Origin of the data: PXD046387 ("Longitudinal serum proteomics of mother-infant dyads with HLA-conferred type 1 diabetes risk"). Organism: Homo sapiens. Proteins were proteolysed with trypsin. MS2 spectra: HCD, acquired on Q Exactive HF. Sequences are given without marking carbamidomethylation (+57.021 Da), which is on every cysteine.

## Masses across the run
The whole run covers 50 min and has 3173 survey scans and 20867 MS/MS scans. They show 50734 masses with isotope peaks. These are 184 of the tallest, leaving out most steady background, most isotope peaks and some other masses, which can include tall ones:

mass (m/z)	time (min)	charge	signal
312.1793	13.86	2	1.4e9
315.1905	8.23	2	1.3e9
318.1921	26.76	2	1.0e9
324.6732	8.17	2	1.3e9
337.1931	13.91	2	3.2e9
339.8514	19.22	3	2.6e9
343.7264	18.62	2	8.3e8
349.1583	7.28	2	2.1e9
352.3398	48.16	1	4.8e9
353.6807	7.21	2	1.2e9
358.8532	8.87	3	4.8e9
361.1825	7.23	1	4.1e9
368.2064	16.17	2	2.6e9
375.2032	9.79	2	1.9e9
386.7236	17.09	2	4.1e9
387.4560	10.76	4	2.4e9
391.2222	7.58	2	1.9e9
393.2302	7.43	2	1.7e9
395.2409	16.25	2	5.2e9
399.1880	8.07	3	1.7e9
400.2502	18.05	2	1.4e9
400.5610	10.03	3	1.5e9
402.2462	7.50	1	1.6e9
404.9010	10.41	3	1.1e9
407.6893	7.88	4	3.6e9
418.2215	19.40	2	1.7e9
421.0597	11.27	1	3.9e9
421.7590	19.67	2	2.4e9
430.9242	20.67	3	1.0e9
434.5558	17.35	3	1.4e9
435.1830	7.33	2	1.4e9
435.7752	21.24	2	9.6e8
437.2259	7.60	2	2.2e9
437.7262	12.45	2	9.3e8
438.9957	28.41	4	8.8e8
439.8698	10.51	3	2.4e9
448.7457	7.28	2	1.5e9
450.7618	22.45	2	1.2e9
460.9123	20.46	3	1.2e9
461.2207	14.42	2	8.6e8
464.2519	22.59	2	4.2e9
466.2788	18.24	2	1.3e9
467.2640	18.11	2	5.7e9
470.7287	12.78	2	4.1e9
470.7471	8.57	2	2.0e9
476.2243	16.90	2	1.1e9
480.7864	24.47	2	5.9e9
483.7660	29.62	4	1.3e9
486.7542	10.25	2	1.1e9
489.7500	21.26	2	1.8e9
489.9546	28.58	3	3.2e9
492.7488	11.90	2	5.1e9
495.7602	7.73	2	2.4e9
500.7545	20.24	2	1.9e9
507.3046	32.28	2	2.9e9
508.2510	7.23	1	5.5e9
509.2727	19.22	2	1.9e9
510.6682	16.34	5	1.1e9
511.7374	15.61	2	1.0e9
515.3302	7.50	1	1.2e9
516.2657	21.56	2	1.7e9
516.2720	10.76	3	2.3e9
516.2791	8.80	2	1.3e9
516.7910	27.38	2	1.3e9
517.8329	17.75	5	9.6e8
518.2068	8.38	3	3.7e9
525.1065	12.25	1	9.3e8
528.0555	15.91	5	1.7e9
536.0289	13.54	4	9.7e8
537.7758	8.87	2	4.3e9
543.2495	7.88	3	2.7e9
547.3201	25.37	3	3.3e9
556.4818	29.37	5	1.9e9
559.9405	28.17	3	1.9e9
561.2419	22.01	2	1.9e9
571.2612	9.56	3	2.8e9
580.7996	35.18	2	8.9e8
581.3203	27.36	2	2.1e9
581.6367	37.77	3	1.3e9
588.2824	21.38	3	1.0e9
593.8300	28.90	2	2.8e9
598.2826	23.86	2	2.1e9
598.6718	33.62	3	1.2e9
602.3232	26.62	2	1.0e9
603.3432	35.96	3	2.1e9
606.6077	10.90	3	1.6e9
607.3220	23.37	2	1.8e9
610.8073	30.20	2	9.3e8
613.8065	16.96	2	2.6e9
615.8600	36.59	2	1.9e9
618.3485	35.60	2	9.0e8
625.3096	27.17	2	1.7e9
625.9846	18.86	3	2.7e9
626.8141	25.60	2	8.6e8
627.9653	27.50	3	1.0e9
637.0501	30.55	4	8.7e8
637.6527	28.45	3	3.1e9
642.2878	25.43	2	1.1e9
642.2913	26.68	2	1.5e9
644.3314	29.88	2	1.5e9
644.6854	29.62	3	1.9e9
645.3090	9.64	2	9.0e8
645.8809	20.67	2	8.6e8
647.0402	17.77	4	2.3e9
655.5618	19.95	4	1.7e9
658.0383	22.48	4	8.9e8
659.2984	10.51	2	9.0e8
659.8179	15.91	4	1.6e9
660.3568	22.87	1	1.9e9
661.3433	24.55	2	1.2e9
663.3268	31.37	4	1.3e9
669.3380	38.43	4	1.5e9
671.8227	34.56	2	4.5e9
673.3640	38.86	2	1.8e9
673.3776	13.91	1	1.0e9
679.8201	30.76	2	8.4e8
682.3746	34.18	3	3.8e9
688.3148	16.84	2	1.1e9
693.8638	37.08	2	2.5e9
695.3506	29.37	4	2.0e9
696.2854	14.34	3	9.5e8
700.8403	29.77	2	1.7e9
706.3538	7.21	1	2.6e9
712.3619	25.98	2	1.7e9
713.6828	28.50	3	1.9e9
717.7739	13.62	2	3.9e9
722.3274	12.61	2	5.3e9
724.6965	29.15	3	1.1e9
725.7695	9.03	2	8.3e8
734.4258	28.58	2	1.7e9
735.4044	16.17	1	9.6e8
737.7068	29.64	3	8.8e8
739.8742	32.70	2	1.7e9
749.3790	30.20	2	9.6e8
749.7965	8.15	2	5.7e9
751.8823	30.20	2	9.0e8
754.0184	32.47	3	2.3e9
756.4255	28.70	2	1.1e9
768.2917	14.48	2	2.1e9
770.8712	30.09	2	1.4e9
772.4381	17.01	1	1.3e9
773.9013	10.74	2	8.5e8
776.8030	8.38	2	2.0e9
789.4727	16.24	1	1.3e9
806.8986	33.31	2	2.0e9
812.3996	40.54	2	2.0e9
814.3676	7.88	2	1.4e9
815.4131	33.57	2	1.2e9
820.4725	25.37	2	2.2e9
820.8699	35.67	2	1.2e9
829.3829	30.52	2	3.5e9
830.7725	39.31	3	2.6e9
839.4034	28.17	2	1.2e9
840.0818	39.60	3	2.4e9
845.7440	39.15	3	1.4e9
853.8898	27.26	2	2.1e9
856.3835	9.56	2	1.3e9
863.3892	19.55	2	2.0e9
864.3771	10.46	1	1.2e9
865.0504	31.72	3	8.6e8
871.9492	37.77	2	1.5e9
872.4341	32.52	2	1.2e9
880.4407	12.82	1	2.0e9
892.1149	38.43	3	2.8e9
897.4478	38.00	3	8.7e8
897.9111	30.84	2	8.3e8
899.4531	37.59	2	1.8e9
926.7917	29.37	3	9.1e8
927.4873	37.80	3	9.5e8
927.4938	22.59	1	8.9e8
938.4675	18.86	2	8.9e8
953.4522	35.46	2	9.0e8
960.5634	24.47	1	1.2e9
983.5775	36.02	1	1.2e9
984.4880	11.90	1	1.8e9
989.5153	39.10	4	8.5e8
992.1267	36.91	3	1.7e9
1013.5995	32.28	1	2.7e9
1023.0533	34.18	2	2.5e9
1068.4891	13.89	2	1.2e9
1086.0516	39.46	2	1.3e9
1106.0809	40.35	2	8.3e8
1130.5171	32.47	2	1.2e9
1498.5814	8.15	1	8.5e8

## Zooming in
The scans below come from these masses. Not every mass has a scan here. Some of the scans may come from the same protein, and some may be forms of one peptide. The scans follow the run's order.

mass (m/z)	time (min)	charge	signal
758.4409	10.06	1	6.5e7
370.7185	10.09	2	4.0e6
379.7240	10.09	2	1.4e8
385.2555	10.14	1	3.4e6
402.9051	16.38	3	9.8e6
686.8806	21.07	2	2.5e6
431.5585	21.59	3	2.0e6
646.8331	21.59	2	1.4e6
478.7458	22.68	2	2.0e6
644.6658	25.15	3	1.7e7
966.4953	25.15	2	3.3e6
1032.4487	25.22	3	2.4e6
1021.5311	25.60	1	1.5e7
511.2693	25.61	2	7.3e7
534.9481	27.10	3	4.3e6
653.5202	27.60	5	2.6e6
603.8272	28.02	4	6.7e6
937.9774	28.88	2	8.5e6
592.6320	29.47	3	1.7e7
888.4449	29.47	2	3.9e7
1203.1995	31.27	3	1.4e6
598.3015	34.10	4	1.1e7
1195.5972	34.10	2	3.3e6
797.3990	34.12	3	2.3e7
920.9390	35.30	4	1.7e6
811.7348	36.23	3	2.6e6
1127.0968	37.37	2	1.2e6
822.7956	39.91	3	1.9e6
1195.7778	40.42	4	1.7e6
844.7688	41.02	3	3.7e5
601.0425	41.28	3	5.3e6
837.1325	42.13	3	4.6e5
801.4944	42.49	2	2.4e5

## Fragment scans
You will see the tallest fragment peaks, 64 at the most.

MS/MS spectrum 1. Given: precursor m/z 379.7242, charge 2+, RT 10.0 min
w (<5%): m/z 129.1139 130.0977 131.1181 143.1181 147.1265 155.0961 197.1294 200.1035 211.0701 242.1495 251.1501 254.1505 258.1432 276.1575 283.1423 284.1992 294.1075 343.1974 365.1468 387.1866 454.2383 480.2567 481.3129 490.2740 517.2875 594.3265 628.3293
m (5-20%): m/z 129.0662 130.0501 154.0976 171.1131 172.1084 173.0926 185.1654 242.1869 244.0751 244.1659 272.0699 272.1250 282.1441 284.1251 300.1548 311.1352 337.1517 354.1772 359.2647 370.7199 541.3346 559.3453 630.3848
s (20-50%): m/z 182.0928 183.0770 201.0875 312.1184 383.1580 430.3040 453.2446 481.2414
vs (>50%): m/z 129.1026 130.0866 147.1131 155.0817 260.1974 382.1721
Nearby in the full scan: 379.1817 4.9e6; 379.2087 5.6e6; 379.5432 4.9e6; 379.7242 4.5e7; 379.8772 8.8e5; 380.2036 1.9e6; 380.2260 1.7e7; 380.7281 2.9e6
Identified fragments: y1 (147.1131) | y2 (260.1974) | y3 (359.2647) | y4 (430.3040) | y5 (559.3453) | y6 (630.3848) | b2 (200.1035) | y1-H2O (129.1026) | y1-NH3 (130.0866) | y2-H2O (242.1869) | y5-H2O (541.3346) | b2-H2O (182.0928) | b2-NH3 (183.0770) | b3-H2O (311.1352) | b3-NH3 (312.1184) | b4-H2O (382.1721) | b4-NH3 (383.1580) | b5-H2O (481.2414) | b6-H2O (594.3265) | a2 (172.1084) | precursor-H2O^2+ (370.7199) | internal-AV-CO (143.1181) | internal-AV (171.1131) | internal-AE-CO (173.0926) | internal-AE (201.0875) | internal-AEA (272.1250) | internal-EAV-H2O (282.1441) | internal-AVL (284.1992) | internal-EAV (300.1548)
Leading candidate: QAEAVLK
Confidence: high, 99%
Protein: Apolipoprotein B-100 (APOB, P04114)

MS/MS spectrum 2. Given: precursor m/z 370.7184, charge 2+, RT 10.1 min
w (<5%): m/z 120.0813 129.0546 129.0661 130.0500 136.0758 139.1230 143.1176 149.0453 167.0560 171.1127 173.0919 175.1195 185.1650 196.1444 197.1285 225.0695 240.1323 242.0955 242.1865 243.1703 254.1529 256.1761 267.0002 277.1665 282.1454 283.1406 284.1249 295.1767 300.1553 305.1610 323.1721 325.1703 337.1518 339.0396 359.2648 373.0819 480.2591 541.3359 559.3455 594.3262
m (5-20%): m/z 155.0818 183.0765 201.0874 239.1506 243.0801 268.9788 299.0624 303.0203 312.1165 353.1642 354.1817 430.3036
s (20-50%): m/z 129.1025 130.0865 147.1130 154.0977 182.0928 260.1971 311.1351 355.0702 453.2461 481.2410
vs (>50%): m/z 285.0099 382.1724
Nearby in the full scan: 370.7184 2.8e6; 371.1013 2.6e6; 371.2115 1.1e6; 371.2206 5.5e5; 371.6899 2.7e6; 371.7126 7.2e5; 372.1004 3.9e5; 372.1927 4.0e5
Against scan 1, this peptide measures about 18.01 Da lighter. The peaks in common include that scan's y1, y2, y3 and y4. Shifted by that mass: that scan's y5 to 541.3359.
Identified fragments: y1 (147.1130) | y2 (260.1971) | y3 (359.2648) | y4 (430.3036) | y5 (541.3359) | b3 (311.1351) | b4 (382.1724) | b5 (481.2410) | b6 (594.3262) | y1-H2O (129.1025) | y1-NH3 (130.0865) | y2-H2O (242.1865) | y2-NH3 (243.1703) | b2-H2O (182.0928) | b2-NH3 (183.0765) | a3 (283.1406) | a5 (453.2461) | internal-AV-CO (143.1176) | internal-AV (171.1127) | internal-E[Dehydrated]AV (282.1454)
Leading candidate: QAE[Dehydrated]AVLK
Confidence: fairly high, 85%
Protein: Apolipoprotein B-100 (APOB, P04114)

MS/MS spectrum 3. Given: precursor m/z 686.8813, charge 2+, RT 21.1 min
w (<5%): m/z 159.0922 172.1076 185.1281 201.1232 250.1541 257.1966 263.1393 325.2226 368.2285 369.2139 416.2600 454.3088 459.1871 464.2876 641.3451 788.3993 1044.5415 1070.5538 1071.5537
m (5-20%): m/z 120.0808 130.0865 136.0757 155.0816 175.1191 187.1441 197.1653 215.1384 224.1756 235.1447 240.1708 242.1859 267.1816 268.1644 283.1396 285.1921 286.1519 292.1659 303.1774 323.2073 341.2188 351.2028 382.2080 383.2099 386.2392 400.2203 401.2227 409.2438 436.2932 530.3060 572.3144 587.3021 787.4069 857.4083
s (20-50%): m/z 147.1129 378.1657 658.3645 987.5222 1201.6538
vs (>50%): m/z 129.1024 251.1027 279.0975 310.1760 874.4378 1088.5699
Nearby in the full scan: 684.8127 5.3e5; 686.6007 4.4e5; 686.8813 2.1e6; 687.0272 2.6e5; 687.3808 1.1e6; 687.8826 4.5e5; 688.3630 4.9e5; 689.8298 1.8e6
Identified fragments: y1 (175.1191) | y2 (303.1774) | y3 (416.2600) | y4 (530.3060) | y5 (658.3645) | y6 (787.4069) | y7 (874.4378) | y8 (987.5222) | y9 (1088.5699) | y10 (1201.6538) | b1 (172.1076) | b2 (285.1921) | b3 (386.2392) | y2-NH3 (286.1519) | y7-NH3 (857.4083) | y9-H2O (1070.5538) | b2-H2O (267.1816) | b2-NH3 (268.1644) | b3-H2O (368.2285) | b3-NH3 (369.2139) | a2 (257.1966) | internal-SEQN (459.1871) | y9-H2O iso1 (1071.5537)
Leading candidate: [Carbamyl]-KLTISEQNIQR
Confidence: fairly high, 90%
Protein: Apolipoprotein B-100 (APOB, P04114)

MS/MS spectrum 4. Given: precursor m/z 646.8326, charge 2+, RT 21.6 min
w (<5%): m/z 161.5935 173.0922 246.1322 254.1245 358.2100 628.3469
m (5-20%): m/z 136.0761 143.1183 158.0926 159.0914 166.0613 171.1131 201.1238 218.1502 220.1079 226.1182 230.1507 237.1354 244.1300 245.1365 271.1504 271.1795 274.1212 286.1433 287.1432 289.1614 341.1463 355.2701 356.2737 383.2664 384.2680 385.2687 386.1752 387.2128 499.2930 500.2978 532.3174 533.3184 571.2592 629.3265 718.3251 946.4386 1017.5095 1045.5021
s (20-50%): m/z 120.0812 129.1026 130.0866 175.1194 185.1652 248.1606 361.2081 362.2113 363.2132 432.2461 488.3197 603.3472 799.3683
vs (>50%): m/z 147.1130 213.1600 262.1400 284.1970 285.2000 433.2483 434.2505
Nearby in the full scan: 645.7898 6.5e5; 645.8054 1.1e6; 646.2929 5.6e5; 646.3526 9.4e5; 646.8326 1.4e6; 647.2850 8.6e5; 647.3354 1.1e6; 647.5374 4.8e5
Identified fragments: y1 (147.1130) | y2 (248.1606) | b2 (271.1504) | b3 (386.1752) | b5 (571.2592) | b7 (799.3683) | b8 (946.4386) | b9 (1045.5021) | y1-H2O (129.1026) | y1-NH3 (130.0866) | y2-H2O (230.1507) | b2-NH3 (254.1245) | a9 (1017.5095) | imm(F) (120.0812)
Leading candidate: NRN[Deamidated]NALDFVTK
Confidence: fairly high, 90%
Protein: Apolipoprotein B-100 (APOB, P04114)

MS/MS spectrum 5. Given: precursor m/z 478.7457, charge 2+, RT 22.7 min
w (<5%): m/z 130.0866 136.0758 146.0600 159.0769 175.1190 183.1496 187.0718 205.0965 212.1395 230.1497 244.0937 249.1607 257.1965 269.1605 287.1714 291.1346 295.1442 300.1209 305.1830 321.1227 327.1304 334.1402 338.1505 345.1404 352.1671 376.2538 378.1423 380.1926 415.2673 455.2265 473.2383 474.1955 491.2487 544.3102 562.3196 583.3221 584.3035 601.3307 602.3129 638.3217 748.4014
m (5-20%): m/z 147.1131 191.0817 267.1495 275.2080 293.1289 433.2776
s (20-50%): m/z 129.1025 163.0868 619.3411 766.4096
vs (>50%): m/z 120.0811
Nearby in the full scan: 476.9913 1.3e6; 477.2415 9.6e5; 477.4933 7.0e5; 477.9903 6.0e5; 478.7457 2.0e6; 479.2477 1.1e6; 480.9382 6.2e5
Identified fragments: y1 (147.1131) | y2 (275.2080) | y3 (376.2538) | y4 (433.2776) | y5 (562.3196) | y6 (619.3411) | y7 (766.4096) | b1 (191.0817) | b2 (338.1505) | y1-H2O (129.1025) | y1-NH3 (130.0866) | y2-H2O (257.1965) | y4-H2O (415.2673) | y5-H2O (544.3102) | y6-H2O (601.3307) | y6-NH3 (602.3129) | y7-H2O (748.4014) | a1 (163.0868) | internal-GT (159.0769) | internal-GE (187.0718) | internal-FG (205.0965) | internal-TK-H2O (212.1395) | internal-TK (230.1497) | internal-GEG (244.0937) | internal-GTK-H2O (269.1605) | internal-GTK (287.1714) | internal-FGE (334.1402) | internal-GEGT (345.1404) | imm(F) (120.0811)
Leading candidate: [Carbamyl]-FFGEGTKK
Confidence: fairly high, 85%
Protein: Apolipoprotein B-100 (APOB, P04114)

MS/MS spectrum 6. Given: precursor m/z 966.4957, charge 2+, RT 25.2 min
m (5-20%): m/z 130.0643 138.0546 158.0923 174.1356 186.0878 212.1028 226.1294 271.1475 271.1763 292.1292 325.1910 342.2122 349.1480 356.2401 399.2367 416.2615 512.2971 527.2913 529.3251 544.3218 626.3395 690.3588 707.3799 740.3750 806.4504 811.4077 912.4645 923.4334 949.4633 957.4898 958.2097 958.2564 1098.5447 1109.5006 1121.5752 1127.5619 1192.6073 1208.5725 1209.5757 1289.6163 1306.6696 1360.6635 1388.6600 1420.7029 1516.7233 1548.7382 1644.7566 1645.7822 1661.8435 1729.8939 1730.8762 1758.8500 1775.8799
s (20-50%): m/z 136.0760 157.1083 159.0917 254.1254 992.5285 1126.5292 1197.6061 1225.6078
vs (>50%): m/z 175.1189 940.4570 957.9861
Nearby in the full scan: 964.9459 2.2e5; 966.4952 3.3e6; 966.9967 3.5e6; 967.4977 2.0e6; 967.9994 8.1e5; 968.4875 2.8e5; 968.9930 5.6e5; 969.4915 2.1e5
Identified fragments: y1 (175.1189) | y4 (416.2615) | y5 (544.3218) | y6 (707.3799) | y7 (806.4504) | y8 (992.5285) | y9 (1121.5752) | y10 (1192.6073) | y11 (1306.6696) | y12 (1420.7029) | y13 (1548.7382) | y14 (1661.8435) | y15 (1775.8799) | b2 (271.1475) | b4 (512.2971) | b5 (626.3395) | b6 (740.3750) | b7 (811.4077) | b8 (940.4570) | b9 (1126.5292) | b10 (1225.6078) | b11 (1388.6600) | b12 (1516.7233) | b14 (1644.7566) | y1-H2O (157.1083) | y1-NH3 (158.0923) | y2-NH3 (271.1763) | y3-NH3 (342.2122) | y4-NH3 (399.2367) | y5-NH3 (527.2913) | y6-NH3 (690.3588) | y11-NH3 (1289.6163) | y15-NH3 (1758.8500) | b2-NH3 (254.1254) | b8-NH3 (923.4334) | b9-NH3 (1109.5006) | b10-NH3 (1208.5725) | a3 (356.2401) | a8 (912.4645) | a9 (1098.5447) | a10 (1197.6061) | a11 (1360.6635) | precursor-H2O^2+ (957.4898) | precursor-NH3^2+ (957.9861) | internal-NA (186.0878) | internal-YQ (292.1292) | internal-YQG (349.1480) | imm(Y) (136.0760) | imm(W) (159.0917) | b10-NH3 iso1 (1209.5757)
Leading candidate: RNLQNNAEWVYQGAIR
Confidence: high, 99%
Protein: Apolipoprotein B-100 (APOB, P04114)

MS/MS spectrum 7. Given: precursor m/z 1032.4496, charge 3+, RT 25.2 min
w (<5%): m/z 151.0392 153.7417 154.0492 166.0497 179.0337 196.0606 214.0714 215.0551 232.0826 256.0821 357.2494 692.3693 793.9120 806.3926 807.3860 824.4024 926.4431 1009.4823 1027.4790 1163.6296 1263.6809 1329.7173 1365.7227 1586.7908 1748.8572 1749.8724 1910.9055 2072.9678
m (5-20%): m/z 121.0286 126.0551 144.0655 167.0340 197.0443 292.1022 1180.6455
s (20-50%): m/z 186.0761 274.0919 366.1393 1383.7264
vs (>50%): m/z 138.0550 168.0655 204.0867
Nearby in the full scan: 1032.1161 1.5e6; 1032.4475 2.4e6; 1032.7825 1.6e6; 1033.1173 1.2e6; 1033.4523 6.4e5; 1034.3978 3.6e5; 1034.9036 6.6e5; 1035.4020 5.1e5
Identified fragments: -
Leading candidate: unidentified

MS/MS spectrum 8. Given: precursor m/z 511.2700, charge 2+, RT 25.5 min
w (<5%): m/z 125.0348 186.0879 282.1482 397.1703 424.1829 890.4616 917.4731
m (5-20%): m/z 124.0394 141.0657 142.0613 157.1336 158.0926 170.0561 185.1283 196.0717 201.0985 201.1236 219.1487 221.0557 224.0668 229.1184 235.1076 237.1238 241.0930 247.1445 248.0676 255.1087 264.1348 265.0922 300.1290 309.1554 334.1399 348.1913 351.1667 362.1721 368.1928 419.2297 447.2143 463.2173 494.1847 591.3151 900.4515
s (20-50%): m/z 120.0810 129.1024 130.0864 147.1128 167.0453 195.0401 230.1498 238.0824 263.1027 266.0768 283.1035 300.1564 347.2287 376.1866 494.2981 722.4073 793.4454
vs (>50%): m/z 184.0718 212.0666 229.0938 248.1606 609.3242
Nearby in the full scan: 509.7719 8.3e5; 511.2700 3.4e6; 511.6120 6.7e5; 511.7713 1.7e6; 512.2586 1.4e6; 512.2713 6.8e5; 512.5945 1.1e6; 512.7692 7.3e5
Against scan 4, this peptide measures about 271.13 Da lighter. Recurring here: that scan's y1 and y2. Moved by the same mass: scan 4's b5 to 300.1290 (b3 here).
Identified fragments: y1 (147.1128) | y2 (248.1606) | y3 (347.2287) | y4 (494.2981) | y5 (609.3242) | y6 (722.4073) | y7 (793.4454) | b2 (229.0938) | b3 (300.1290) | y1-H2O (129.1024) | y1-NH3 (130.0864) | y2-H2O (230.1498) | y5-H2O (591.3151) | y8-NH3 (890.4616) | b2-NH3 (212.0666) | b3-NH3 (283.1035) | a2 (201.0985) | internal-AL-CO (157.1336) | internal-NA-CO (158.0926) | internal-AL (185.1283) | internal-NA (186.0879) | internal-VT (201.1236) | internal-FV-CO (219.1487) | internal-LD (229.1184) | internal-DF-CO (235.1076) | internal-FV (247.1445) | internal-DF (263.1027) | internal-ALD (300.1564) | internal-FVT (348.1913) | internal-DFV (362.1721) | internal-LDF (376.1866) | internal-DFVT (463.2173) | imm(F) (120.0810)
Leading candidate: NNALDFVTK
Confidence: high, 99%
Protein: Apolipoprotein B-100 (APOB, P04114)

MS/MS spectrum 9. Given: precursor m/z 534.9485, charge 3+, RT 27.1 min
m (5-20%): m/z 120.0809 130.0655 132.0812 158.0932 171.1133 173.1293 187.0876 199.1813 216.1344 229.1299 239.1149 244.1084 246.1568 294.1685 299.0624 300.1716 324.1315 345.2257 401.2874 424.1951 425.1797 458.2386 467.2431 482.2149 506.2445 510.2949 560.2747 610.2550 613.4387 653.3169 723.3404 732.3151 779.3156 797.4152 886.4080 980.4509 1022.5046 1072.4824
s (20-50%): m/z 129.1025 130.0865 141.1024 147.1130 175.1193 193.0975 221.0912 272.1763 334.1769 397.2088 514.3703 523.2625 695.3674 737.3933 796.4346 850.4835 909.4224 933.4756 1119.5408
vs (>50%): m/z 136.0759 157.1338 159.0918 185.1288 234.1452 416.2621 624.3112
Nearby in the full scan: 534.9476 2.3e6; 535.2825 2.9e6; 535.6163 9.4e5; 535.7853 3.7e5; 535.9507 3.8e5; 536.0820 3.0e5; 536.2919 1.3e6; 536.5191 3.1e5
Identified fragments: y1 (147.1130) | y2 (234.1452) | y3 (397.2088) | y4 (510.2949) | y6 (695.3674) | y8 (933.4756) | y8^2+ (467.2431) | y10 (1119.5408) | y10^2+ (560.2747) | y11^2+ (653.3169) | b2 (185.1288) | y1-H2O (129.1025) | y1-NH3 (130.0865) | y2-H2O (216.1344) | y8-H2O^2+ (458.2386) | a2 (157.1338) | internal-HT (239.1149) | internal-WG (244.1084) | internal-LW-CO (272.1763) | internal-LW (300.1716) | internal-GEH (324.1315) | internal-HTGQ (424.1951) | internal-GEHT (425.1797) | imm(Y) (136.0759) | imm(W) (159.0918)
Leading candidate: LALWGEHTGQLYSK
Confidence: high, 99%
Protein: Apolipoprotein B-100 (APOB, P04114)

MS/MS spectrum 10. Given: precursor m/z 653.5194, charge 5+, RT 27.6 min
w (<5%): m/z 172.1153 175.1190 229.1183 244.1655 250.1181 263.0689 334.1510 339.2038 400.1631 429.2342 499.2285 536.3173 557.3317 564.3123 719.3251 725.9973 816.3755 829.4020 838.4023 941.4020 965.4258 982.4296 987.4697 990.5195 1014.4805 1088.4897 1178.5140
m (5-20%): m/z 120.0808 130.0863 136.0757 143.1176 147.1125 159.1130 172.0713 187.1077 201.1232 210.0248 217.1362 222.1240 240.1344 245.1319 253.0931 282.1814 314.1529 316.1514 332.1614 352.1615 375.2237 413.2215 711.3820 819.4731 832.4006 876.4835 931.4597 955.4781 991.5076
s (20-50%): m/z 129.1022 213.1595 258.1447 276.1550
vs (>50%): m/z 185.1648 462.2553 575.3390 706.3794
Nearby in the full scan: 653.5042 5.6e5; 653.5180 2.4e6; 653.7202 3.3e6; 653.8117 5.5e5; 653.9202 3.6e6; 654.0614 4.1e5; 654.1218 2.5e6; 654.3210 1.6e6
Identified fragments: y1 (147.1125) | y2 (276.1550) | y3 (375.2237) | y4 (462.2553) | y5 (575.3390) | y6 (706.3794) | y8 (876.4835) | y9 (990.5195) | b2 (213.1595) | b5 (564.3123) | b6 (711.3820) | b8 (931.4597) | b17^2+ (1014.4805) | y1-H2O (129.1022) | y1-NH3 (130.0863) | y2-H2O (258.1447) | y5-H2O (557.3317) | a2 (185.1648) | a5 (536.3173) | internal-SV-CO (159.1130) | internal-NG (172.0713) | internal-SV (187.1077) | internal-LS (201.1232) | internal-IM-CO (217.1362) | internal-VE (229.1183) | internal-IM (245.1319) | internal-DH (253.0931) | internal-DM[Oxidation] (263.0689) | internal-MLS-H2O (314.1529) | internal-SVE (316.1514) | internal-MLS (332.1614) | internal-VDH (352.1615) | internal-DHF (400.1631) | internal-LSVE (429.2342) | internal-VDHF (499.2285) | imm(F) (120.0808) | imm(Y) (136.0757)
Leading candidate: VLVDHFGYTKDDKHEQDM[Oxidation]VNGIMLSVEK
Confidence: high, 99%
Protein: Apolipoprotein B-100 (APOB, P04114)

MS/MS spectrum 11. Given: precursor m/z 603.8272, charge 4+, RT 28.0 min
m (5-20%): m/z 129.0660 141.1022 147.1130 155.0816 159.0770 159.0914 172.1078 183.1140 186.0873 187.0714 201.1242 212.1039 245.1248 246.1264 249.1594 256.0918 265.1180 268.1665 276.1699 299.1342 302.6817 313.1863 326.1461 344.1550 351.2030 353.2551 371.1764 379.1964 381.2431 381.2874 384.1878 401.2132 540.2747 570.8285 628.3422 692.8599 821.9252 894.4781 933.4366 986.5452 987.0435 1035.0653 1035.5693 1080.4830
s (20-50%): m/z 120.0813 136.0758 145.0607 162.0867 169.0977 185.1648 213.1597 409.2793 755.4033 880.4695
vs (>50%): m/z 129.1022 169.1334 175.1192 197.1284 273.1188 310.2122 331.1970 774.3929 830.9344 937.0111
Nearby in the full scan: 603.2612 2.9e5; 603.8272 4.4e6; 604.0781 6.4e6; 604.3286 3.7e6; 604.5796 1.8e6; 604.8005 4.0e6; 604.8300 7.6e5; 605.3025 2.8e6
Identified fragments: y1 (175.1192) | y3 (401.2132) | y7 (755.4033) | y10^2+ (570.8285) | y11^2+ (628.3422) | y12^2+ (692.8599) | y13^2+ (774.3929) | y14^2+ (830.9344) | y15^2+ (880.4695) | y16^2+ (937.0111) | y17^2+ (986.5452) | y18^2+ (1035.0653) | b2 (145.0607) | b3 (273.1188) | b4 (344.1550) | b6 (540.2747) | y3-NH3 (384.1878) | y8-NH3 (894.4781) | y14-H2O^2+ (821.9252) | b3-NH3 (256.0918) | b4-H2O (326.1461) | a3 (245.1248) | internal-AP-CO (141.1022) | internal-AP (169.0977) | internal-PV-CO (169.1334) | internal-VL-CO (185.1648) | internal-GQ (186.0873) | internal-PV (197.1284) | internal-VL (213.1597) | internal-APV (268.1665) | internal-PVL (310.2122) | internal-PVLV (409.2793) | imm(Y) (136.0758) | y17^2+ iso1 (987.0435) | y18^2+ iso1 (1035.5693)
Leading candidate: SGQAPVLVIYEDSK[Methyl]RPSGIPER
Confidence: low, 60%
Other candidates: SGQAPVLVIYEDSKR[Methyl]PSGIPER, very low, 25%; SGQAPVLVIYED[Methyl]SKRPSGIPER, very low, 5%
Too few site-determining ions to place the modification firmly.
Protein: Immunoglobulin lambda variable 3-10 (IGLV3-10, A0A075B6K4)

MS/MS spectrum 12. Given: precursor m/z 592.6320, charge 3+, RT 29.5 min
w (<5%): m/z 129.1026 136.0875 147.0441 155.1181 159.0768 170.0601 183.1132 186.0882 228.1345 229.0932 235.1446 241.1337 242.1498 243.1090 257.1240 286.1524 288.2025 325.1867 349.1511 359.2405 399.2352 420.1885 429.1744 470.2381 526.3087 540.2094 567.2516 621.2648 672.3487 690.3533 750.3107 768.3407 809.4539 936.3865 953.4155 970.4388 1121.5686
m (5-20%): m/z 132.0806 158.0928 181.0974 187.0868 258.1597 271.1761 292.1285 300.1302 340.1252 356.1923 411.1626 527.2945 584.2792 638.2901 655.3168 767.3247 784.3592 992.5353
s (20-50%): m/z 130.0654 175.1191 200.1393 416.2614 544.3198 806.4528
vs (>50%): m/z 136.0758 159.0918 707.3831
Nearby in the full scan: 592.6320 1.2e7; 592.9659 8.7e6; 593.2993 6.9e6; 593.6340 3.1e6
Against scan 6, this peptide measures about 156.10 Da lighter. Recurring here: that scan's y1, y4, y5, y6, y7, y8 and y9. Moved by the same mass: that scan's b4 to 356.1923 (b3 here), b5 to 470.2381 (b4 here), b6 to 584.2792 (b5 here), b7 to 655.3168 (b6 here), b8 to 784.3592 (b7 here).
Identified fragments: y1 (175.1191) | y2 (288.2025) | y3 (359.2405) | y4 (416.2614) | y5 (544.3198) | y6 (707.3831) | y7 (806.4528) | y8 (992.5353) | y9 (1121.5686) | b2 (228.1345) | b3 (356.1923) | b4 (470.2381) | b5 (584.2792) | b6 (655.3168) | b7 (784.3592) | b8 (970.4388) | y1-NH3 (158.0928) | y2-NH3 (271.1761) | y4-NH3 (399.2352) | y5-NH3 (527.2945) | y6-NH3 (690.3533) | b5-NH3 (567.2516) | b6-NH3 (638.2901) | b8-NH3 (953.4155) | a2 (200.1393) | internal-NA (186.0882) | internal-NN (229.0932) | internal-LQ (242.1498) | internal-QN (243.1090) | internal-QGA (257.1240) | internal-YQ (292.1285) | internal-NNA (300.1302) | internal-YQG (349.1511) | internal-YQGA (420.1885) | internal-NNAE (429.1744) | imm(Y) (136.0758) | imm(W) (159.0918)
Leading candidate: NLQNNAEWVYQGAIR
Confidence: high, 99%
Protein: Apolipoprotein B-100 (APOB, P04114)

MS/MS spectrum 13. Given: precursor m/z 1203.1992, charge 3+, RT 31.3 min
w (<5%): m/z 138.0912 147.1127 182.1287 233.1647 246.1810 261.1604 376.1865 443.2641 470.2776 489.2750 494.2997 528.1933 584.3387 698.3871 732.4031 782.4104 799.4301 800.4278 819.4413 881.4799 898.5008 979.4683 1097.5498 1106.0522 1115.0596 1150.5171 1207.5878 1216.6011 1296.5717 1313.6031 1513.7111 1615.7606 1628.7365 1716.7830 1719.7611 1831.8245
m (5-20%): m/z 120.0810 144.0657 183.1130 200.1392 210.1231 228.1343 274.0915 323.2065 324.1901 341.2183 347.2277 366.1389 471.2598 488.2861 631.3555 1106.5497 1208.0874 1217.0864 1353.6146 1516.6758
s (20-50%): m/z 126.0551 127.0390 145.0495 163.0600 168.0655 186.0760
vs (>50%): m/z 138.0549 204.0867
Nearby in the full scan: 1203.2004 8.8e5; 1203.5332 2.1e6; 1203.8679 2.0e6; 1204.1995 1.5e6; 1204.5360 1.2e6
Identified fragments: y1 (147.1127) | y2 (246.1810) | y3 (347.2277) | y4 (494.2997) | y5 (631.3555) | y6 (732.4031) | y7 (819.4413) | y8 (979.4683) | y11 (1313.6031) | y13 (1513.7111) | y14 (1628.7365) | b2 (228.1343) | b3 (341.2183) | b4 (488.2861) | y11-NH3 (1296.5717) | b2-H2O (210.1231) | b3-H2O (323.2065) | b3-NH3 (324.1901) | b4-H2O (470.2776) | b4-NH3 (471.2598) | b5-NH3 (584.3387) | b6-H2O (698.3871) | b7-H2O (799.4301) | b8-H2O (898.5008) | a2 (200.1392) | ox HexNAc fragment (138.0549) | ox HexNAc fragment (144.0657) | ox HexNAc-2H2O (168.0655) | ox HexNAc-H2O (186.0760) | ox HexNAc (204.0867) | ox HexHexNAc (366.1389) | ox Hex2HexNAc (528.1933) | Y0^2+ (1115.0596) | Y1^2+ (1216.6011) | internal-LF-CO (233.1647) | internal-LF (261.1604) | internal-FLD (376.1865) | imm(F) (120.0810)
Leading candidate: QVLFLDTVYGN[Glycan:HexNAc2Hex6]CSTHFTVK
Confidence: fairly high, 90%
Protein: Apolipoprotein B-100 (APOB, P04114)

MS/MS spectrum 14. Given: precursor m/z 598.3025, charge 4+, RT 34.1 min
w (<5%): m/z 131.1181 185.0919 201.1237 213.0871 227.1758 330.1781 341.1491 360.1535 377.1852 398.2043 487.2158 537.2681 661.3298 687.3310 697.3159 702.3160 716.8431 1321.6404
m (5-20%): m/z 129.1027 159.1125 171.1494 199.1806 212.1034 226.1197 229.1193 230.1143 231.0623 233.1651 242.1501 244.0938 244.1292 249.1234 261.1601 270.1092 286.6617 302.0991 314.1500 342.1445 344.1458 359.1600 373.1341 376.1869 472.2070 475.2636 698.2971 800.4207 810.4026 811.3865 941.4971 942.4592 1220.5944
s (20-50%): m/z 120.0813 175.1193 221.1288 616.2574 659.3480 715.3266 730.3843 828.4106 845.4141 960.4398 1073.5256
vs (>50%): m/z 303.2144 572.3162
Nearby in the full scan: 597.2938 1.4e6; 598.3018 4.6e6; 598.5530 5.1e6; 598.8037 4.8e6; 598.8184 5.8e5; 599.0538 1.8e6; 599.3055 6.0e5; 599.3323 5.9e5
Identified fragments: y1 (175.1193) | y2 (303.2144) | y4 (475.2636) | y5 (572.3162) | y5^2+ (286.6617) | y6 (659.3480) | y6^2+ (330.1781) | y7 (730.3843) | y8 (845.4141) | y9 (960.4398) | y10 (1073.5256) | y10^2+ (537.2681) | y11 (1220.5944) | y12 (1321.6404) | y12^2+ (661.3298) | b2 (244.1292) | b3 (359.1600) | b4 (487.2158) | b5 (616.2574) | b6 (715.3266) | b7 (828.4106) | b8 (941.4971) | y9-NH3^2+ (472.2070) | y13-NH3^2+ (716.8431) | b2-H2O (226.1197) | b3-H2O (341.1491) | b6-H2O (697.3159) | b6-NH3 (698.2971) | b7-H2O (810.4026) | b7-NH3 (811.3865) | a6 (687.3310) | a7 (800.4207) | internal-SP (185.0919) | internal-LL-CO (199.1806) | internal-EV-CO (201.1237) | internal-QT-H2O (212.1034) | internal-TF-CO (221.1288) | internal-LL (227.1758) | internal-EV (229.1193) | internal-QT (230.1143) | internal-DD (231.0623) | internal-FL-CO (233.1651) | internal-LQ (242.1501) | internal-DQ (244.0938) | internal-TF (249.1234) | internal-FL (261.1601) | internal-PGD (270.1092) | internal-DDA (302.0991) | internal-LDD (344.1458) | internal-DQE (373.1341) | internal-FLD (376.1869) | internal-QTF (377.1852) | internal-PGDK (398.2043) | imm(F) (120.0813)
Leading candidate: DKDQEVLLQTFLDDASPGDKR
Confidence: high, 98%
Protein: Apolipoprotein B-100 (APOB, P04114)

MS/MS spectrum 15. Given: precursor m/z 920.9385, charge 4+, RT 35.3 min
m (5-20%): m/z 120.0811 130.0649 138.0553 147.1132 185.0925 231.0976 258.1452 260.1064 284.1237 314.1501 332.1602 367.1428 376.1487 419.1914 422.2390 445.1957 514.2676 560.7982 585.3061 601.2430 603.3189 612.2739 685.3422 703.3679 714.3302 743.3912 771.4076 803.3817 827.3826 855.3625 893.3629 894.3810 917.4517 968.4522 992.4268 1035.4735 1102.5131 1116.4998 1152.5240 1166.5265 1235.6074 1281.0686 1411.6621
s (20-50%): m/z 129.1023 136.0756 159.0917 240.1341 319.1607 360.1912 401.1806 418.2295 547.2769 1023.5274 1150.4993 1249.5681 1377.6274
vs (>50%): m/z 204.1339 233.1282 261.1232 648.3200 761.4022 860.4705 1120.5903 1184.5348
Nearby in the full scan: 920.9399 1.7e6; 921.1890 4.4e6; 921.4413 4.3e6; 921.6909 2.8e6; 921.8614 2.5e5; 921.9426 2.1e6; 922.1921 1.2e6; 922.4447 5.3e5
Identified fragments: y1 (147.1132) | y2 (204.1339) | y3 (319.1607) | y4 (418.2295) | y5 (547.2769) | y6 (648.3200) | y7 (761.4022) | y8 (860.4705) | y9 (1023.5274) | y10 (1120.5903) | y10^2+ (560.7982) | y11 (1235.6074) | b3 (258.1452) | b9 (1035.4735) | b10 (1150.4993) | b11 (1249.5681) | b12 (1377.6274) | b20^2+ (1116.4998) | b23^2+ (1281.0686) | y1-H2O (129.1023) | y7-H2O (743.3912) | b3-H2O (240.1341) | internal-TE (231.0976) | internal-PY-CO (233.1282) | internal-VC (260.1064) | internal-PY (261.1232) | internal-PAD (284.1237) | internal-PYV (360.1912) | internal-DPY (376.1487) | internal-TEVD (445.1957) | internal-PADRGD (612.2739) | internal-PYVLTE (703.3679) | imm(F) (120.0811) | imm(Y) (136.0756) | imm(W) (159.0917)
Leading candidate: GTVCFYGHLDVQPADRGDGWLTDPYVLTEVDGK
Confidence: high, 99%
Protein: Beta-Ala-His dipeptidase (CNDP1, Q96KN2)

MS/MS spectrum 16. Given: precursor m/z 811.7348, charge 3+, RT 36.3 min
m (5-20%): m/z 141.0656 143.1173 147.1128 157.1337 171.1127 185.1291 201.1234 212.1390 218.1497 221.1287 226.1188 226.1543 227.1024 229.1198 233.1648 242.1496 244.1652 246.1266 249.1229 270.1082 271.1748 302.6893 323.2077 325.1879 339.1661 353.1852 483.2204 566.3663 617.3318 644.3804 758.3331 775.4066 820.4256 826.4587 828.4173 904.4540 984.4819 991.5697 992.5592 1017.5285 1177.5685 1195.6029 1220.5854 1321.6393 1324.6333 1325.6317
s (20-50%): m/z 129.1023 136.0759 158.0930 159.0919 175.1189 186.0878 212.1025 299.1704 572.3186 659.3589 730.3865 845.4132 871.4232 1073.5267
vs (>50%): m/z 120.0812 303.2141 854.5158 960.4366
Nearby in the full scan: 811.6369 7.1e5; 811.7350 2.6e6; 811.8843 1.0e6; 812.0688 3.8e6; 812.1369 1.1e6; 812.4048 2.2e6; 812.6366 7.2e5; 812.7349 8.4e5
Compared with scan 14, the neutral mass is about 43.00 Da heavier. The peaks in common include that scan's y5, y6, y7, y8, y9, y10, y11 and y12. Shifted by that mass: that scan's b6 to 758.3331, b7 to 871.4232.
Identified fragments: y1 (175.1189) | y2 (303.2141) | y5 (572.3186) | y6 (659.3589) | y7 (730.3865) | y8 (845.4132) | y9 (960.4366) | y10 (1073.5267) | y11 (1220.5854) | y12 (1321.6393) | b6 (758.3331) | b7 (871.4232) | y1-NH3 (158.0930) | b2-NH3 (270.1082) | b10-H2O (1195.6029) | internal-EV-CO (201.1234) | internal-TF-CO (221.1287) | internal-EV (229.1198) | internal-LQ (242.1496) | internal-TF (249.1229) | imm(F) (120.0812)
Leading candidate: [Carbamyl]-DKDQEVLLQTFLDDASPGDKR
Confidence: medium, 65%
Protein: Apolipoprotein B-100 (APOB, P04114), if the peptide is right

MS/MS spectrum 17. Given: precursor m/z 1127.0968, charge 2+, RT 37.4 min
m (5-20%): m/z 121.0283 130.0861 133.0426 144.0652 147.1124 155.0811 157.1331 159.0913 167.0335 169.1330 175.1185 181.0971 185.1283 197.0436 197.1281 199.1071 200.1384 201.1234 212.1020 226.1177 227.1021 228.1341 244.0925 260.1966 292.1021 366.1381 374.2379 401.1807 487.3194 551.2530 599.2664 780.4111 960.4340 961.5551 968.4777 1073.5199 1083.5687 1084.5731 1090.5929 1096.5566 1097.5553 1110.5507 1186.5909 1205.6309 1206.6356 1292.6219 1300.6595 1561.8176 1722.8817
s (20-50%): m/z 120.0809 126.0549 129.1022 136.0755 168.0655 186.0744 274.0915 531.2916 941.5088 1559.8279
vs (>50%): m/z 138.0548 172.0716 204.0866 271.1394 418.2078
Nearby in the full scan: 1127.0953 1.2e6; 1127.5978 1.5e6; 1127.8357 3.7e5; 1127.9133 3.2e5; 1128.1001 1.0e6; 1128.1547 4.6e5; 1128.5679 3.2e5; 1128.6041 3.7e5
Identified fragments: y1 (147.1124) | y2 (260.1966) | y3 (374.2379) | y4 (487.3194) | y8 (961.5551) | y10 (1205.6309) | y13 (1559.8279) | y13^2+ (780.4111) | y14 (1722.8817) | b1 (172.0716) | b2 (271.1394) | b3 (418.2078) | b4 (531.2916) | b10 (1292.6219) | y1-H2O (129.1022) | y1-NH3 (130.0861) | b3-NH3 (401.1807) | internal-PT-H2O (181.0971) | internal-PT (199.1071) | internal-LN-CO (200.1384) | internal-PE (227.1021) | internal-LN (228.1341) | internal-PEKDE (599.2664) | imm(F) (120.0809) | imm(Y) (136.0755) | y10 iso1 (1206.6356)
Leading candidate: [Carbamyl]-QVFLYPEKDEPTYILNIK
Confidence: fairly high, 90%
Protein: Apolipoprotein B-100 (APOB, P04114)

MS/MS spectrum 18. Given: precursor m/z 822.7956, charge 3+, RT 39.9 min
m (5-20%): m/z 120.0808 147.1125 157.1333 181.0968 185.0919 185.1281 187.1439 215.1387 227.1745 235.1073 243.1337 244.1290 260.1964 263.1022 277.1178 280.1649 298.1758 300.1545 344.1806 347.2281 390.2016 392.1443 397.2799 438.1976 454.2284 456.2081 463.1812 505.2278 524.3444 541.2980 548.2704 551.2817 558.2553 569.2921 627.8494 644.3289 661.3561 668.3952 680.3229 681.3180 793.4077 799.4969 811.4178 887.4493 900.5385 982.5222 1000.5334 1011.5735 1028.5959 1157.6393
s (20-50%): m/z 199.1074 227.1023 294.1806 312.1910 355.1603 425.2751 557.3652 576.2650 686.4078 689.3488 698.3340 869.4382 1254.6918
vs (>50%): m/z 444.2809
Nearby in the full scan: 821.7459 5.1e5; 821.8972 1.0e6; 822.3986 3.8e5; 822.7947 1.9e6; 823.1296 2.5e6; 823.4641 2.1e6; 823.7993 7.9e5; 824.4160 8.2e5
Identified fragments: y1 (147.1125) | y2 (260.1964) | y3 (347.2281) | y4 (444.2809) | y5 (557.3652) | y6 (686.4078) | y7 (799.4969) | y8 (900.5385) | y9 (1028.5959) | y10 (1157.6393) | y11 (1254.6918) | y11^2+ (627.8494) | b2 (185.1281) | b3 (300.1545) | b5 (576.2650) | b6 (689.3488) | b8 (887.4493) | b9 (1000.5334) | y6-H2O (668.3952) | y9-NH3 (1011.5735) | b5-H2O (558.2553) | b8-H2O (869.4382) | b9-H2O (982.5222) | a2 (157.1333) | a5 (548.2704) | a6 (661.3561) | internal-PT-H2O (181.0968) | internal-PS (185.0919) | internal-TI-CO (187.1439) | internal-PT (199.1074) | internal-TI (215.1387) | internal-PE (227.1023) | internal-II (227.1745) | internal-DF-CO (235.1073) | internal-EL (243.1337) | internal-DF (263.1022) | internal-FE (277.1178) | internal-IPS-H2O (280.1649) | internal-LPT-H2O (294.1806) | internal-IPS (298.1758) | internal-LPT (312.1910) | internal-TIE (344.1806) | internal-PEQ (355.1603) | internal-FEL (390.2016) | internal-DFE (392.1443) | internal-LPTI (425.2751) | internal-VPEQ (454.2284) | internal-PEQT (456.2081) | internal-ADFE (463.1812) | internal-DFEL (505.2278) | internal-PTIIV (524.3444) | internal-PEQTI (569.2921) | internal-PEQTIE (698.3340) | imm(F) (120.0808)
Leading candidate: IADFELPTIIVPEQTIEIPSIK
Confidence: high, 99%
Protein: Apolipoprotein B-100 (APOB, P04114)

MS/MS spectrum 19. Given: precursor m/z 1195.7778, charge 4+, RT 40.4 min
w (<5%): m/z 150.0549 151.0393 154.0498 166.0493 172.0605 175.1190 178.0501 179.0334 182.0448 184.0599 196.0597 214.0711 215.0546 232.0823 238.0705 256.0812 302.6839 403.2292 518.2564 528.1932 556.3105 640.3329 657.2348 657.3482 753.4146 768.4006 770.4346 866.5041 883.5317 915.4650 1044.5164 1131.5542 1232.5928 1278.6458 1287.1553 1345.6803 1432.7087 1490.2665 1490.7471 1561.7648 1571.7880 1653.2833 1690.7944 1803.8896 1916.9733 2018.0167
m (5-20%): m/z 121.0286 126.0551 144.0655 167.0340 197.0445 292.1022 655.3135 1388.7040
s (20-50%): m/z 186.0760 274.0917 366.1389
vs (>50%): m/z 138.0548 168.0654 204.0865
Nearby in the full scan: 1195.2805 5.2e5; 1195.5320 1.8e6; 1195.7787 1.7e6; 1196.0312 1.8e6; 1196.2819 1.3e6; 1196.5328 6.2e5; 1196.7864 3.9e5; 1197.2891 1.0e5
Identified fragments: y1 (175.1190) | y3 (403.2292) | y4 (518.2564) | y5 (655.3135) | y6 (768.4006) | y7 (915.4650) | y8 (1044.5164) | y9 (1131.5542) | y10 (1232.5928) | y11 (1345.6803) | y12 (1432.7087) | y13 (1561.7648) | y14 (1690.7944) | y15 (1803.8896) | y16 (1916.9733) | y17 (2018.0167) | b5 (556.3105) | b6 (657.3482) | b7 (770.4346) | b8 (883.5317) | b6-NH3 (640.3329) | b7-NH3 (753.4146) | b8-NH3 (866.5041) | ox HexNAc fragment (138.0548) | ox HexNAc fragment (144.0655) | ox HexNAc-2H2O (168.0654) | ox HexNAc-H2O (186.0760) | ox HexNAc (204.0865) | ox NeuAc-H2O (274.0917) | ox NeuAc (292.1022) | ox HexHexNAc (366.1389) | ox Hex2HexNAc (528.1932) | ox HexHexNAcNeuAc (657.2348) | Y0^2+ (1287.1553) | Y1^2+ (1388.7040) | Y2^2+ (1490.2665)
Leading candidate: VTQN[Glycan:HexNAc4Hex5NeuAc2]LTLIEESLTSEFIHDIDR via the M+2 peak
Confidence: fairly high, 90%
Protein: Pigment epithelium-derived factor (SERPINF1, P36955)

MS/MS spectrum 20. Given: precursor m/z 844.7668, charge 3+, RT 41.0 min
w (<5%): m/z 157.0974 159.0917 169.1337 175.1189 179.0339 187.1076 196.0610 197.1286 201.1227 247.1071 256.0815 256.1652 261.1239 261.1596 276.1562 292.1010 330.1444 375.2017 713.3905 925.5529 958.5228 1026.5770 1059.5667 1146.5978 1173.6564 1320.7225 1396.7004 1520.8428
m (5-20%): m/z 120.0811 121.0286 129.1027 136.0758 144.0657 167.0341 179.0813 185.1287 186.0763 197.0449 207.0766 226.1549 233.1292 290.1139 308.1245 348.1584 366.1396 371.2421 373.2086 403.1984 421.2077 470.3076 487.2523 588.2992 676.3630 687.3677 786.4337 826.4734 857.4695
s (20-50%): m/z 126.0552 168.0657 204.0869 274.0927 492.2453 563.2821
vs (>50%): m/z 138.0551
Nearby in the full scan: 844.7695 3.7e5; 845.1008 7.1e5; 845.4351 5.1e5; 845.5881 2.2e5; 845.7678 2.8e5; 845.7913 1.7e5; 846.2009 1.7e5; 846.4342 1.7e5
Identified fragments: y2 (276.1562) | y3 (373.2086) | y3^2+ (187.1076) | y4 (487.2523) | y5 (588.2992) | y6 (687.3677) | y7 (786.4337) | y8 (857.4695) | y9 (958.5228) | y10 (1059.5667) | y11 (1146.5978) | y13 (1396.7004) | b1 (207.0766) | b2 (308.1245) | b3 (421.2077) | b4 (492.2453) | b5 (563.2821) | b6 (676.3630) | b2-H2O (290.1139) | b3-H2O (403.1984) | a1 (179.0813) | internal-IAA (256.1652) | internal-SPY-H2O (330.1444) | internal-SPY (348.1584) | imm(Y) (136.0758)
Leading candidate: [Carbamyl]-YTIAALLSPYSYSTTAVVTNPKE
Confidence: fairly high, 90%
Protein: Transthyretin (TTR, P02766)

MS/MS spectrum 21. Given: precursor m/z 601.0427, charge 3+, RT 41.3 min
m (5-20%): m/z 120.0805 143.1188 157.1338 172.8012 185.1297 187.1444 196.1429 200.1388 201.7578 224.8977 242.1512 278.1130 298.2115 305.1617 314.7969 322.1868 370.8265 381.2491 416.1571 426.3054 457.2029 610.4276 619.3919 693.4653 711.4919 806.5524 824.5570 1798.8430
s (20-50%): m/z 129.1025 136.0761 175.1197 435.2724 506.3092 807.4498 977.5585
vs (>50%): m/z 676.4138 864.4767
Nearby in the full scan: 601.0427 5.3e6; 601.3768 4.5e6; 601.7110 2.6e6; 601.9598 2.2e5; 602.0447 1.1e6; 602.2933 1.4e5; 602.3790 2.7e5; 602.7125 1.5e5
Identified fragments: y1 (175.1197) | y2 (322.1868) | y3 (435.2724) | y4 (506.3092) | y5 (619.3919) | y6 (676.4138) | y7 (807.4498) | y8 (864.4767) | y9 (977.5585) | b2 (200.1388) | b4 (426.3054) | b6 (610.4276) | b8 (824.5570) | y2-NH3 (305.1617) | b7-H2O (693.4653) | b8-H2O (806.5524) | internal-IA-CO (157.1338) | internal-IA (185.1297) | internal-GLA (242.1512) | internal-LIA (298.2115) | imm(F) (120.0805)
Leading candidate: AKLIALTLLGMGLALFR
Confidence: high, 99%
Protein: Serum paraoxonase/arylesterase 1 (PON1, P27169)

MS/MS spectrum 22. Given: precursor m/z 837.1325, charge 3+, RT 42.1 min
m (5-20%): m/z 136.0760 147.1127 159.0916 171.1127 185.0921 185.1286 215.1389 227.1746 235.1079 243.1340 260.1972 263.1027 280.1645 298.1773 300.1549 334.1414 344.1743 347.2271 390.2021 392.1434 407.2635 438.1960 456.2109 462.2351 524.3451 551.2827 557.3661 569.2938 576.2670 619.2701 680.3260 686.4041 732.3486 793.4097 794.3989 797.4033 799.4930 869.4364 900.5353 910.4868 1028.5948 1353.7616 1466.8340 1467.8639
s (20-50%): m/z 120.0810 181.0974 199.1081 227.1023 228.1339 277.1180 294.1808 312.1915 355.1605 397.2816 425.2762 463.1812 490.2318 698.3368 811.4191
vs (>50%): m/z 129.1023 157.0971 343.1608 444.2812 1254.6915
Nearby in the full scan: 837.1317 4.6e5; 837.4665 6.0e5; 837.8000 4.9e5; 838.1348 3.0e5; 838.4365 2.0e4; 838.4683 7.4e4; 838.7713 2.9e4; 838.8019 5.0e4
Relative to scan 18, this peptide measures about 43.01 Da heavier. Shared peaks include that scan's y3, y4, y5, y6, y7, y8, y9 and y11. Shifted by that mass: that scan's b2 to 228.1339, b3 to 343.1608, b5 to 619.2701, b6 to 732.3486.
Identified fragments: y1 (147.1127) | y2 (260.1972) | y3 (347.2271) | y4 (444.2812) | y5 (557.3661) | y6 (686.4041) | y7 (799.4930) | y8 (900.5353) | y9 (1028.5948) | y11 (1254.6915) | y12 (1353.7616) | y13 (1466.8340) | b1 (157.0971) | b2 (228.1339) | b3 (343.1608) | b4 (490.2318) | b5 (619.2701) | b6 (732.3486) | a1 (129.1023) | a4 (462.2351) | internal-PT-CO (171.1127) | internal-PT-H2O (181.0974) | internal-PS (185.0921) | internal-PT (199.1081) | internal-TI (215.1389) | internal-PE (227.1023) | internal-II (227.1746) | internal-DF-CO (235.1079) | internal-EL (243.1340) | internal-DF (263.1027) | internal-FE (277.1180) | internal-IPS-H2O (280.1645) | internal-LPT-H2O (294.1808) | internal-IPS (298.1773) | internal-LPT (312.1915) | internal-ADF (334.1414) | internal-PEQ (355.1605) | internal-FEL (390.2021) | internal-DFE (392.1434) | internal-LPTI (425.2762) | internal-PEQT (456.2109) | internal-ADFE (463.1812) | internal-PTIIV (524.3451) | internal-PEQTI (569.2938) | internal-PEQTIE (698.3368) | imm(F) (120.0810)
Leading candidate: [Carbamyl]-IADFELPTIIVPEQTIEIPSIK
Confidence: fairly high, 90%
Protein: Apolipoprotein B-100 (APOB, P04114)

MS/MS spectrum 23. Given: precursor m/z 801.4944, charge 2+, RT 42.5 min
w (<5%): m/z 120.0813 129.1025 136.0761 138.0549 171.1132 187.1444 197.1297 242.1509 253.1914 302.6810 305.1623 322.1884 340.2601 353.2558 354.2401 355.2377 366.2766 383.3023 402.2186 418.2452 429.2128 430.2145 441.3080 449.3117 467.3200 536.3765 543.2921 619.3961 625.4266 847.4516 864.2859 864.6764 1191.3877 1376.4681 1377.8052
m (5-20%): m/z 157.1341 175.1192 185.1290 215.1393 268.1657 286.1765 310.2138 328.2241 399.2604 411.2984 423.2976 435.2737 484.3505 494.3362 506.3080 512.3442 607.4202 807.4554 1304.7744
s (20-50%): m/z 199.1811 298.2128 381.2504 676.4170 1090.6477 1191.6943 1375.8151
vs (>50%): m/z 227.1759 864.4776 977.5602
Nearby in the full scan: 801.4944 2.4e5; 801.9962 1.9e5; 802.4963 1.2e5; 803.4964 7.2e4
Against scan 21, the neutral mass is about 199.13 Da lighter. Recurring here: that scan's y2, y3, y4, y5, y6, y7, y8 and y9. Shifted by that mass: scan 21's b4 to 227.1759 (b2 here), b6 to 411.2984 (b4 here), b8 to 625.4266 (b6 here).
Identified fragments: y1 (175.1192) | y2 (322.1884) | y3 (435.2737) | y4 (506.3080) | y5 (619.3961) | y6 (676.4170) | y7 (807.4554) | y8 (864.4776) | y9 (977.5602) | y10 (1090.6477) | y11 (1191.6943) | y12 (1304.7744) | y13 (1375.8151) | b2 (227.1759) | b3 (298.2128) | b4 (411.2984) | b5 (512.3442) | b6 (625.4266) | y2-NH3 (305.1623) | y3-NH3 (418.2452) | y8-NH3 (847.4516) | b5-H2O (494.3362) | b6-H2O (607.4202) | a2 (199.1811) | a4 (383.3023) | a5 (484.3505) | internal-IA-CO (157.1341) | internal-LG (171.1132) | internal-IA (185.1290) | internal-LT-CO (187.1444) | internal-LT-H2O (197.1297) | internal-LT (215.1393) | internal-GLA (242.1509) | internal-ALT-H2O (268.1657) | internal-ALT (286.1765) | internal-LTL-H2O (310.2138) | internal-LTL (328.2241) | internal-GLAL (355.2377) | internal-IALT (399.2604) | internal-LTLL (441.3080) | imm(F) (120.0813)
Leading candidate: LIALTLLGMGLALFR
Confidence: high, 99%
Protein: Serum paraoxonase/arylesterase 1 (PON1, P27169)

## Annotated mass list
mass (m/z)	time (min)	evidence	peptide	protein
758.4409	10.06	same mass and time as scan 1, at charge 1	QAEAVLK	APOB
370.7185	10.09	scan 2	QAE[Dehydrated]AVLK	APOB
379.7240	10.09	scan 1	QAEAVLK	APOB
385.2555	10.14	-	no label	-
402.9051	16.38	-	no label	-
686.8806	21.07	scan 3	[Carbamyl]-KLTISEQNIQR	APOB
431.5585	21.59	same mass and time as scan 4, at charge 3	NRN[Deamidated]NALDFVTK	APOB
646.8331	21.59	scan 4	NRN[Deamidated]NALDFVTK	APOB
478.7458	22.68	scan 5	[Carbamyl]-FFGEGTKK	APOB
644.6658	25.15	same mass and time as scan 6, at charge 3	RNLQNNAEWVYQGAIR	APOB
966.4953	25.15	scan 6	RNLQNNAEWVYQGAIR	APOB
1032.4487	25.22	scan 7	no label	-
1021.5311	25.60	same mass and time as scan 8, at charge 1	NNALDFVTK	APOB
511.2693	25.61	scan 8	NNALDFVTK	APOB
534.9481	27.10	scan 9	LALWGEHTGQLYSK	APOB
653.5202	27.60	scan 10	VLVDHFGYTKDDKHEQDM[Oxidation]VNGIMLSVEK	APOB
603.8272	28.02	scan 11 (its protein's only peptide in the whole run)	SGQAPVLVIYEDSK[Methyl]RPSGIPER (site uncertain)	IGLV3-10 (rests on one peptide)
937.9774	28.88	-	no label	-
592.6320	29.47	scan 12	NLQNNAEWVYQGAIR	APOB
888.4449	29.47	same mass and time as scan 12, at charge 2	NLQNNAEWVYQGAIR	APOB
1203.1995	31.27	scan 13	QVLFLDTVYGN[Glycan:HexNAc2Hex6]CSTHFTVK	APOB
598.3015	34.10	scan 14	DKDQEVLLQTFLDDASPGDKR	APOB
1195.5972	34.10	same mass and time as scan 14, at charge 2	DKDQEVLLQTFLDDASPGDKR	APOB
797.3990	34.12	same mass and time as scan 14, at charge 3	DKDQEVLLQTFLDDASPGDKR	APOB
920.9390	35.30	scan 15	GTVCFYGHLDVQPADRGDGWLTDPYVLTEVDGK	CNDP1
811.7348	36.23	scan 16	[Carbamyl]-DKDQEVLLQTFLDDASPGDKR (uncertain)	APOB, if the peptide is right
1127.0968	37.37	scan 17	[Carbamyl]-QVFLYPEKDEPTYILNIK	APOB
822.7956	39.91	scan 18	IADFELPTIIVPEQTIEIPSIK	APOB
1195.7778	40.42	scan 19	VTQN[Glycan:HexNAc4Hex5NeuAc2]LTLIEESLTSEFIHDIDR via the M+2 peak	SERPINF1
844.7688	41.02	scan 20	[Carbamyl]-YTIAALLSPYSYSTTAVVTNPKE	TTR
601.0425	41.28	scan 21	AKLIALTLLGMGLALFR	PON1
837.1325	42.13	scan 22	[Carbamyl]-IADFELPTIIVPEQTIEIPSIK	APOB
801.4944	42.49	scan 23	LIALTLLGMGLALFR	PON1

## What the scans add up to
- Scans 1, 2, 3, 4, 5, 6, 8, 9, 10, 12, 13, 14, 17, 18 and 22: 13 peptides of Apolipoprotein B-100 (APOB, P04114). These scans cover residues 140-157, 175-193, 298-305, 321-327, 334-344, 538-558, 733-760, 1917-1930, 3211-3221, 3847-3868 and 4106-4121 of its 4563 residues. Scan 16 may belong here too.
- Scans 21 and 23: 2 peptides of Serum paraoxonase/arylesterase 1 (PON1, P27169). These scans cover residues 2-18 of its 355 residues.